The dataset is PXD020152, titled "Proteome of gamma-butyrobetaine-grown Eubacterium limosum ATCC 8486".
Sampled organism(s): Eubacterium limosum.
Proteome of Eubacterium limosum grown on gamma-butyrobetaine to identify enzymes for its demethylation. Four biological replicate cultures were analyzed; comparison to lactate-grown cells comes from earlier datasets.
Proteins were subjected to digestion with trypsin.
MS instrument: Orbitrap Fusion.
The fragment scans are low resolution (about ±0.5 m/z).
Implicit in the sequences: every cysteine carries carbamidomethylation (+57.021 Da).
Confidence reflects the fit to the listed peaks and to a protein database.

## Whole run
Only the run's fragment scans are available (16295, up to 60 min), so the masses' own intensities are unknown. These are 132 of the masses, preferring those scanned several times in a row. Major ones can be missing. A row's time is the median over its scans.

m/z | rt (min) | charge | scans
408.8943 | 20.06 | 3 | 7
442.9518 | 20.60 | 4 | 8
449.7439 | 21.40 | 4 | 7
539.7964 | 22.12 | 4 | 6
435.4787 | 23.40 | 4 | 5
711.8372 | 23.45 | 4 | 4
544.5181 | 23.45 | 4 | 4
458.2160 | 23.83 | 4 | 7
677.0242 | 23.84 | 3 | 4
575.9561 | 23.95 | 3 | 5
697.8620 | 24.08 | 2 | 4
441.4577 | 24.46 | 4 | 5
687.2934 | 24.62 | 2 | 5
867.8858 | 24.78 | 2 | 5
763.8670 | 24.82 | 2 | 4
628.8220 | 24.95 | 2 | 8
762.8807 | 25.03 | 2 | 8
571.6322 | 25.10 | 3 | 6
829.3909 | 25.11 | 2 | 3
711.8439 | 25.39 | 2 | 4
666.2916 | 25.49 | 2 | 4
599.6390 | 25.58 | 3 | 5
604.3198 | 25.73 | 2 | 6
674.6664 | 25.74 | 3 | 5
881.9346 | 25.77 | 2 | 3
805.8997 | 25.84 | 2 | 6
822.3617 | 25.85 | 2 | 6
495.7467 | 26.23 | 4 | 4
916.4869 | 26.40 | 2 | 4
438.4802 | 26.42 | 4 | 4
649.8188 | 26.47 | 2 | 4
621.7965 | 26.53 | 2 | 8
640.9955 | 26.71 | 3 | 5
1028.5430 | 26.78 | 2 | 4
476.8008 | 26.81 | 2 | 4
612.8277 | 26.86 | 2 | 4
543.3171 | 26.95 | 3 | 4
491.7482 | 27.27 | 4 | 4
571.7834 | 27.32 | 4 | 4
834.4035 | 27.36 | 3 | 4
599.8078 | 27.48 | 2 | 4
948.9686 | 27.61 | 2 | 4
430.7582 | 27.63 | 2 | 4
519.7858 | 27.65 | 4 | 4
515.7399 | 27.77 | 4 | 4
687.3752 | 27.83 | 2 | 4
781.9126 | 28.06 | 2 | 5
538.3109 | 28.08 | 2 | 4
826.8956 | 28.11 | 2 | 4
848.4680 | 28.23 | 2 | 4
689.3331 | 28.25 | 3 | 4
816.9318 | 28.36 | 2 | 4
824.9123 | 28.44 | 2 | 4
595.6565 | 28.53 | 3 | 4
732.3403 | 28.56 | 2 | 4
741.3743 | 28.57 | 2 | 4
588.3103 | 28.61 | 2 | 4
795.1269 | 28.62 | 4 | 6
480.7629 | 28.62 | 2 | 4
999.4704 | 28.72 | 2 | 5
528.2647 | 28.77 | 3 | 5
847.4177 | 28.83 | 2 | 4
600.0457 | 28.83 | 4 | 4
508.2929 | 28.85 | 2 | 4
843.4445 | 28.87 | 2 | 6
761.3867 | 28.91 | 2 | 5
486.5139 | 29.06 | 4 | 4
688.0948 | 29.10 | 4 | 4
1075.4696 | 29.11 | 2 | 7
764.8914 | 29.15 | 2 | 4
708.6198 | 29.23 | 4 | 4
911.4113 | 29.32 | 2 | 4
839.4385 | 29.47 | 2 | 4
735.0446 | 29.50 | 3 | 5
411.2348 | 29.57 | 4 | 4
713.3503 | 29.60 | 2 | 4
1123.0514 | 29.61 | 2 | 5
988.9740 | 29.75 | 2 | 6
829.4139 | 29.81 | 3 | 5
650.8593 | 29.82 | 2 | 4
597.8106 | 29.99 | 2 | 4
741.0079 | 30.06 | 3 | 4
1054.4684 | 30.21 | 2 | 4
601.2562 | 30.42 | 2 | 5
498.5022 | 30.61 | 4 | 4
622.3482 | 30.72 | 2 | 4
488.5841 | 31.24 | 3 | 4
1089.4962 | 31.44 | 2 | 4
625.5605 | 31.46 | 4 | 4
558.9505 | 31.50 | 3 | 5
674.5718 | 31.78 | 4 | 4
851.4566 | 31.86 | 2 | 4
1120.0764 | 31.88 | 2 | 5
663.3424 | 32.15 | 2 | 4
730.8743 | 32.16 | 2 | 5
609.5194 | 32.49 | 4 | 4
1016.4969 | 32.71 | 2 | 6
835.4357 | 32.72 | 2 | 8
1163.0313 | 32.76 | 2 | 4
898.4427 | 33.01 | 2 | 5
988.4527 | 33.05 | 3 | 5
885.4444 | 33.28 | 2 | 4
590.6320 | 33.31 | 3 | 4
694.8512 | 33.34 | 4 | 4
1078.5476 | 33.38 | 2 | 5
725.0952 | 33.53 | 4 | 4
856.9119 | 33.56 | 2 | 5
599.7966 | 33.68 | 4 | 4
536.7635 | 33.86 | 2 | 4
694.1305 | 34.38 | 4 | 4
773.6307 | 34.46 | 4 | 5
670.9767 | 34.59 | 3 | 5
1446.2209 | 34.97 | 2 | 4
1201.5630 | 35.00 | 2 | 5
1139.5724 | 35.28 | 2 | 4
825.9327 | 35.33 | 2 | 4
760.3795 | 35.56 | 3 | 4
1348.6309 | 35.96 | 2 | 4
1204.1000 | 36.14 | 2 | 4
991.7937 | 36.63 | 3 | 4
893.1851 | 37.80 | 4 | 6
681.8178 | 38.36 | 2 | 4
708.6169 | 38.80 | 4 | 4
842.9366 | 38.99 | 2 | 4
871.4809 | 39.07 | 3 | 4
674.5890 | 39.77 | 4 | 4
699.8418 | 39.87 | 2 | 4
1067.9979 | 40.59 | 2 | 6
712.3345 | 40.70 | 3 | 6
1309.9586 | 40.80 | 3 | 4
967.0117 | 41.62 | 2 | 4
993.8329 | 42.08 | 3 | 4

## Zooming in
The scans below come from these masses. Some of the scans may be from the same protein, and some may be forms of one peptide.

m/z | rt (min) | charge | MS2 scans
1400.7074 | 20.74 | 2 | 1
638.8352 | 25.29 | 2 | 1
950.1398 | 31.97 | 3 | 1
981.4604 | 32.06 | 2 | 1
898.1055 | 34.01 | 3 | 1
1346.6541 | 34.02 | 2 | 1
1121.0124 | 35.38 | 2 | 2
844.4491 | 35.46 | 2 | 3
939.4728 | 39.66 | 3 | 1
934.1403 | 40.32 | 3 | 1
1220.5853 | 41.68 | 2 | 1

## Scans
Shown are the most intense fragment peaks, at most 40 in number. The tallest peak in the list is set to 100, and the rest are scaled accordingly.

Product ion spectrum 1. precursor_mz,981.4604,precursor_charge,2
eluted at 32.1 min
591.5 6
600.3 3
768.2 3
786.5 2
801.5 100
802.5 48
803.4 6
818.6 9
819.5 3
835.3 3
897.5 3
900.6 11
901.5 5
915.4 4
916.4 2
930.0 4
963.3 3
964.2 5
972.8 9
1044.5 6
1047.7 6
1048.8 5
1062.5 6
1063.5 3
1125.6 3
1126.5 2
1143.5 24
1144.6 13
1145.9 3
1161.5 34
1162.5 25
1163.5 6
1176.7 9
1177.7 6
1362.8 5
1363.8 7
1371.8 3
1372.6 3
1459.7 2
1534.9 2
Ranking:
1) YYTGDGEEFVPLSSEIR | confident, 99%
Ions assigned: 591.5 is y(5), 801.5 is y(7), 900.6 is y(8), 1047.7 is y(9), 1176.7 is y(10), 1362.8 is y(12), 1534.9 is y(14), 818.6 is y(15)++, 600.3 is b(5), 786.5 is b(7), 915.4 is b(8), 1062.5 is b(9), 1161.5 is b(10), 1371.8 is b(12), 1459.7 is y(13)-H2O, 897.5 is b(8)-H2O, 1044.5 is b(9)-H2O, 1143.5 is b(10)-H2O, 972.8 is p-H2O++, 802.5 is y(7) iso1, 901.5 is y(8) iso1, 916.4 is b(8) iso1, 1048.8 is y(9) iso1, 1063.5 is b(9) iso1, 1144.6 is b(10)-H2O iso1, 1162.5 is b(10) iso1, 1177.7 is y(10) iso1, 1372.6 is b(12) iso1

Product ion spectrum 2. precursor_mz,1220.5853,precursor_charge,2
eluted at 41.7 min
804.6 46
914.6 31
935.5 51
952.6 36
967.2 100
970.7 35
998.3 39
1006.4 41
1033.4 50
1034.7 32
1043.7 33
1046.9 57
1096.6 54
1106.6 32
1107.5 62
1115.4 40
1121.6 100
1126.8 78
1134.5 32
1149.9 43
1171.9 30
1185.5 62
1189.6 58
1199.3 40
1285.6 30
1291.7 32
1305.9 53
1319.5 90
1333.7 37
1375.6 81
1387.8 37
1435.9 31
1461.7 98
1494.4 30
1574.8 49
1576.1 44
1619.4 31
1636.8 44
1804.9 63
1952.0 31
Ranking:
1) DIFLFN(+0.98)DIQIVDAMNEIDTGR | probable, 90%
Ions assigned: 935.5 is y(8), 1006.4 is y(9), 1121.6 is y(10), 1333.7 is y(12), 1461.7 is y(13), 1574.8 is y(14), 1804.9 is y(16), 1952.0 is y(17), 1106.6 is y(19)++, 1107.5 is b(9), 1636.8 is b(14)

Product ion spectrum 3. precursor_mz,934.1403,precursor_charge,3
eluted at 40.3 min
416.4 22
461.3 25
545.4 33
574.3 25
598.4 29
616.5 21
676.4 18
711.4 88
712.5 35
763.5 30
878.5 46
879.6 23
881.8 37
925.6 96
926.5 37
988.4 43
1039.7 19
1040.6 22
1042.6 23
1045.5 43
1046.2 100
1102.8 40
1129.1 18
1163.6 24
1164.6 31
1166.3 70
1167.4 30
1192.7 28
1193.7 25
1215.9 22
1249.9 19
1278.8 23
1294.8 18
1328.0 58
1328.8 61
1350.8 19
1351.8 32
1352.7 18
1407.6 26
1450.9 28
Ranking:
1) GAEIVGAIDVNPDVVGMDIGDFAELGVK | confident, 99%
Ions assigned: 416.4 is y(4), 545.4 is y(5), 616.5 is y(6), 763.5 is y(7), 878.5 is y(8), 1163.6 is y(11), 1294.8 is y(12), 1351.8 is y(13), 1450.9 is y(14), 881.8 is y(17)++, 988.4 is y(19)++, 1045.5 is y(20)++, 1166.3 is y(23)++, 1215.9 is y(24)++, 598.4 is b(7), 711.4 is b(8), 925.6 is b(10), 1039.7 is b(11), 1350.8 is b(14), 1249.9 is b(25)++, 1328.0 is b(27)++, 712.5 is b(8) iso1, 879.6 is y(8) iso1, 926.5 is b(10) iso1, 1352.7 is y(13) iso1

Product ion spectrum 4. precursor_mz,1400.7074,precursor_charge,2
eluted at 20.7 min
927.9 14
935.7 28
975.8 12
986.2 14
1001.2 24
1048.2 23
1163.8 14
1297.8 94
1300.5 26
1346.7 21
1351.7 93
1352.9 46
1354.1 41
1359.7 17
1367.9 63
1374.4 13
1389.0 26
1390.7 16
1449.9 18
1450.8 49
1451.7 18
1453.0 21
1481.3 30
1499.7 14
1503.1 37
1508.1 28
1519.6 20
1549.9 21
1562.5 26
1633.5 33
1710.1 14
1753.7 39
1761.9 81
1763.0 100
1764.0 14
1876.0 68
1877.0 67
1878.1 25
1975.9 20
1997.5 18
The same neutral mass as scan 3, at another charge, but 20 min earlier. Recurring here: scan 3's y(11), y(13) and y(14).
Ranking:
1) GAEIVGAIDVNPDVVGMDIGDFAELGVK | probable, 90%
Ions assigned: 935.7 is y(9), 1163.8 is y(11), 1351.7 is y(13), 1450.8 is y(14), 1549.9 is y(15), 1761.9 is y(17), 1876.0 is y(18), 1449.9 is b(15), 1352.9 is y(13) iso1, 1451.7 is y(14) iso1, 1763.0 is y(17) iso1, 1877.0 is y(18) iso1

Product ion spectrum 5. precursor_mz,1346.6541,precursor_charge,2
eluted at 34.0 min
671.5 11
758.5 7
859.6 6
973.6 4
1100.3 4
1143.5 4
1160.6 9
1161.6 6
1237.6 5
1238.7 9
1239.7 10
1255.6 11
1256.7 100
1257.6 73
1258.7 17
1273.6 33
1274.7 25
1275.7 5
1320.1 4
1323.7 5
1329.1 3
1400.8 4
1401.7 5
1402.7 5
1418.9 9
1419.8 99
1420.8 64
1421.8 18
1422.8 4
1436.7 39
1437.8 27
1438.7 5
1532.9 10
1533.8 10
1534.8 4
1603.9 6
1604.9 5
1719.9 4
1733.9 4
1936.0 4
Ranking:
1) GINAITTCEEAIYPWNTSPAITNR | probable, 90%
Ions assigned: 758.5 is y(7), 859.6 is y(8), 973.6 is y(9), 1256.7 is y(11), 1419.8 is y(12), 1532.9 is y(13), 1603.9 is y(14), 1160.6 is b(11), 1273.6 is b(12), 1436.7 is b(13), 1533.8 is b(14), 1719.9 is b(15), 1238.7 is y(11)-H2O, 1239.7 is y(11)-NH3, 1401.7 is y(12)-H2O, 1402.7 is y(12)-NH3, 1143.5 is b(11)-NH3, 1255.6 is b(12)-H2O, 1418.9 is b(13)-H2O, 671.5 is y(6) or b(7), 1161.6 is b(11) iso1, 1257.6 is y(11) iso1, 1274.7 is b(12) iso1, 1420.8 is y(12) iso1, 1437.8 is b(13) iso1, 1534.8 is b(14) iso1, 1604.9 is y(14) iso1

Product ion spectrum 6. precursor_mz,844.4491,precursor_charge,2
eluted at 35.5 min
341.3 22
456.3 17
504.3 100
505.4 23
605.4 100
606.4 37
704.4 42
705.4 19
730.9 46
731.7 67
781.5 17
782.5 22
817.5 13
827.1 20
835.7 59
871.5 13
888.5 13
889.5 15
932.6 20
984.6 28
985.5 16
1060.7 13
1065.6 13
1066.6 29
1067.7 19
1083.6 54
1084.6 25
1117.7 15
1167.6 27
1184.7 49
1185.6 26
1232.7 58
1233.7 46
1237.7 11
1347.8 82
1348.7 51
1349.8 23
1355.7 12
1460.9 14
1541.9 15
Ranking:
1) NLLDDGQDIVTPLFK | confident, 99%
Ions assigned: 504.3 is y(4), 605.4 is y(5), 704.4 is y(6), 817.5 is y(7), 932.6 is y(8), 1060.7 is y(9), 1117.7 is y(10), 1232.7 is y(11), 1347.8 is y(12), 1460.9 is y(13), 730.9 is y(13)++, 341.3 is b(3), 456.3 is b(4), 871.5 is b(8), 984.6 is b(9), 1083.6 is b(10), 1184.7 is b(11), 1541.9 is b(14), 1065.6 is b(10)-H2O, 1066.6 is b(10)-NH3, 1167.6 is b(11)-NH3, 835.7 is p-H2O++, 505.4 is y(4) iso1, 606.4 is y(5) iso1, 705.4 is y(6) iso1, 985.5 is b(9) iso1, 1067.7 is b(10)-NH3 iso1, 1084.6 is b(10) iso1, 1185.6 is b(11) iso1, 1233.7 is y(11) iso1, 1348.7 is y(12) iso1

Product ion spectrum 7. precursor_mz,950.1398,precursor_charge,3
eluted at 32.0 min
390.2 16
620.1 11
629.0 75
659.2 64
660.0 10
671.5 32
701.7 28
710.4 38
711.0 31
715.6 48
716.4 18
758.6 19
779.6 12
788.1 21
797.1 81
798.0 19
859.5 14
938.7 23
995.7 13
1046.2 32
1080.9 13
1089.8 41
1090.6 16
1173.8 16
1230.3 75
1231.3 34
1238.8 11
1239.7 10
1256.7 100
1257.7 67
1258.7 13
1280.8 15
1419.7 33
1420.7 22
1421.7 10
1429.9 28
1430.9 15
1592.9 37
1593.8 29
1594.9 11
Against scan 5, the neutral mass is about 156.10 Da heavier. Recurring here: that scan's y(7), y(8), y(11) and y(12). Moved by the same mass: scan 5's b(12) to 1429.9 (b(13) here), b(13) to 1592.9 (b(14) here).
Ranking:
1) RGINAITTCEEAIYPWNTSPAITNR | probable, 90%
Ions assigned: 390.2 is y(3), 671.5 is y(6), 758.6 is y(7), 859.5 is y(8), 1256.7 is y(11), 629.0 is y(11)++, 1419.7 is y(12), 710.4 is y(12)++, 659.2 is b(12)++, 1429.9 is b(13), 715.6 is b(13)++, 1592.9 is b(14), 797.1 is b(14)++, 938.7 is b(16)++, 995.7 is b(17)++, 1046.2 is b(18)++, 1089.8 is b(19)++, 1173.8 is b(21)++, 1230.3 is b(22)++, 1280.8 is b(23)++, 1238.8 is y(11)-H2O, 701.7 is y(12)-H2O++, 788.1 is b(14)-H2O++, 1080.9 is b(19)-H2O++ or b(19)-NH3++, 1257.7 is y(11) iso1, 1420.7 is y(12) iso1, 1430.9 is b(13) iso1, 1593.8 is b(14) iso1

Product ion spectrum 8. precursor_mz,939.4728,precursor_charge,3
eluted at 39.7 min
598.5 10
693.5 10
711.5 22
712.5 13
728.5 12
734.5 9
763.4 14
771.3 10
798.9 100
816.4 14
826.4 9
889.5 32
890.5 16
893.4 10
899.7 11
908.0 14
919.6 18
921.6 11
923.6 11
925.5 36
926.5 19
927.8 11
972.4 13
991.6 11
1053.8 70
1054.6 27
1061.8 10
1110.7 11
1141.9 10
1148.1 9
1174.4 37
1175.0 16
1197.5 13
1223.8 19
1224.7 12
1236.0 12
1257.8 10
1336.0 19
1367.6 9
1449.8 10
Relative to scan 3, this peptide measures about 16.00 Da heavier. Recurring here: scan 3's b(8), b(10) and y(7). Shifted by that mass, divided by the ion's charge: that scan's b(25)++ to 1257.8, y(13) to 1367.6, y(17)++ to 889.5, y(20)++ to 1053.8, y(23)++ to 1174.4.
Ranking:
1) GAEIVGAIDVNPDVVGM(+15.99)DIGDFAELGVK | probable, 85%
Ions assigned: 763.4 is y(7), 1367.6 is y(13), 889.5 is y(17)++, 1053.8 is y(20)++, 1174.4 is y(23)++, 1223.8 is y(24)++, 711.5 is b(8), 826.4 is b(9), 925.5 is b(10), 1449.8 is b(15), 1257.8 is b(25)++, 693.5 is b(8)-H2O, 598.5 is b(7) or y(6)-H2O, 1336.0 is b(27)++ or y(26)-H2O++, 712.5 is b(8) iso1, 926.5 is b(10) iso1

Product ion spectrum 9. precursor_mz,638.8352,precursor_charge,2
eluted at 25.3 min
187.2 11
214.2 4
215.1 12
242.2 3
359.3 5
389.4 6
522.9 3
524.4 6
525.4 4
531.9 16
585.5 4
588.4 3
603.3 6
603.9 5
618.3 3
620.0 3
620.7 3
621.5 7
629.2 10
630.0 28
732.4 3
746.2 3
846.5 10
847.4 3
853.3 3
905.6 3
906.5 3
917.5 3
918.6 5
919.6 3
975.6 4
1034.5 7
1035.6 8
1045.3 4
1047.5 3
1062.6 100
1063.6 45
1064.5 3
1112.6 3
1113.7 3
Ranking:
1) TISENETLLEK | confident, 99%
Ions assigned: 389.4 is y(3), 732.4 is y(6), 846.5 is y(7), 975.6 is y(8), 1062.6 is y(9), 531.9 is y(9)++, 588.4 is y(10)++, 215.1 is b(2), 585.5 is y(5)-H2O, 1112.6 is b(10)-H2O, 1113.7 is b(10)-NH3, 187.2 is a(2), 630.0 is p-H2O++, 847.4 is y(7) iso1, 1063.6 is y(9) iso1

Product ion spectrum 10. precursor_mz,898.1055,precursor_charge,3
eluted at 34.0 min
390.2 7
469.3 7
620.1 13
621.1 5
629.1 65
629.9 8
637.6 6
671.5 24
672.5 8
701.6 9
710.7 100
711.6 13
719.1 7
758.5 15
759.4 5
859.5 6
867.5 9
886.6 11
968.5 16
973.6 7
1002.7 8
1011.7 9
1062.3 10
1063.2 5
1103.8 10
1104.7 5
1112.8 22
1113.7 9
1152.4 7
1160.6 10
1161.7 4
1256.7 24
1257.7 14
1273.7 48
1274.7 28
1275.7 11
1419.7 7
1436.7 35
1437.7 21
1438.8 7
The same neutral mass as scan 5, at another charge and at about the same time. Shared peaks include scan 5's b(11), b(12), b(13), y(7), y(8), y(9), y(11) and y(12).
Ranking:
1) GINAITTCEEAIYPWNTSPAITNR | probable, 90%
Ions assigned: 390.2 is y(3), 758.5 is y(7), 859.5 is y(8), 973.6 is y(9), 1256.7 is y(11), 629.1 is y(11)++, 1419.7 is y(12), 710.7 is y(12)++, 1062.3 is y(18)++, 1112.8 is y(19)++, 469.3 is b(5), 1160.6 is b(11), 1273.7 is b(12), 637.6 is b(12)++, 1436.7 is b(13), 719.1 is b(13)++, 1152.4 is b(21)++, 701.6 is y(12)-H2O++, 1103.8 is y(19)-H2O++, 671.5 is y(6) or b(7), 1002.7 is b(18)-H2O++ or y(17)-H2O++, 1011.7 is y(17)++ or b(18)++, 759.4 is y(7) iso1, 1161.7 is b(11) iso1, 1257.7 is y(11) iso1, 1274.7 is b(12) iso1, 1437.7 is b(13) iso1

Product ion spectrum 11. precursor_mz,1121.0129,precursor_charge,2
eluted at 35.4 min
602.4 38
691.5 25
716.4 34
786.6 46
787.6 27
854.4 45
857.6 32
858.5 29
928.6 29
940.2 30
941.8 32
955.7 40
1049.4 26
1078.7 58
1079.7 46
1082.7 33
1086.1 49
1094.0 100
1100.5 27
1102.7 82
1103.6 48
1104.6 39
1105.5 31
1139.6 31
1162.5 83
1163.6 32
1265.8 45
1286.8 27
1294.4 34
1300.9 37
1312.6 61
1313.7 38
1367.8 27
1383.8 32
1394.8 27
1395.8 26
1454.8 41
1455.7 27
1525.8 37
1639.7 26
Ranking:
1) MENLNNMEYFTYTIGSVSK | probable, 90%
Ions assigned: 691.5 is y(7), 854.4 is y(8), 955.7 is y(9), 1102.7 is y(10), 1265.8 is y(11), 1394.8 is y(12), 1525.8 is y(13), 1639.7 is y(14), 602.4 is b(5), 716.4 is b(6), 1139.6 is b(9), 1286.8 is b(10), 1103.6 is y(10) iso1, 1395.8 is y(12) iso1

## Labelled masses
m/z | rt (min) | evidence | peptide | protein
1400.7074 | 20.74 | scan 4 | GAEIVGAIDVNPDVVGMDIGDFAELGVK | Dihydrodipicolinate reductase (A0AAC9QUR9)
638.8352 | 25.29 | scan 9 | TISENETLLEK | ATPase (A0AAC9QXL7)
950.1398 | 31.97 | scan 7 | RGINAITTCEEAIYPWNTSPAITNR | Dihydrodipicolinate reductase (A0AAC9QUR9)
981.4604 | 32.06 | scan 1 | YYTGDGEEFVPLSSEIR | ATPase (A0AAC9QXL7)
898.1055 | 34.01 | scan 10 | GINAITTCEEAIYPWNTSPAITNR | Dihydrodipicolinate reductase (A0AAC9QUR9)
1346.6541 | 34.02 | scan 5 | GINAITTCEEAIYPWNTSPAITNR | Dihydrodipicolinate reductase (A0AAC9QUR9)
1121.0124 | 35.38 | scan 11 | MENLNNMEYFTYTIGSVSK | ATPase (A0AAC9QXL7)
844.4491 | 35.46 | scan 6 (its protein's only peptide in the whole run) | NLLDDGQDIVTPLFK | DUF7973 domain-containing protein (A0ABT5USN8) (rests on one peptide)
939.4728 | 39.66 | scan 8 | GAEIVGAIDVNPDVVGM(+15.99)DIGDFAELGVK | Dihydrodipicolinate reductase (A0AAC9QUR9)
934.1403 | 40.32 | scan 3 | GAEIVGAIDVNPDVVGMDIGDFAELGVK | Dihydrodipicolinate reductase (A0AAC9QUR9)
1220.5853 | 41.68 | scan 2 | DIFLFN(+0.98)DIQIVDAMNEIDTGR | ATPase (A0AAC9QXL7)

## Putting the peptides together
- Scans 1, 2, 9 and 11: 4 peptides of ATPase (B2M23_18750, A0AAC9QXL7). These scans cover residues 24-44, 152-170, 252-262 and 636-652 of its 655 residues.
- Scans 3, 4, 5, 7, 8 and 10: 3 peptides of Dihydrodipicolinate reductase (B2M23_10835, A0AAC9QUR9). These scans cover residues 28-55 and 97-121 of its 347 residues.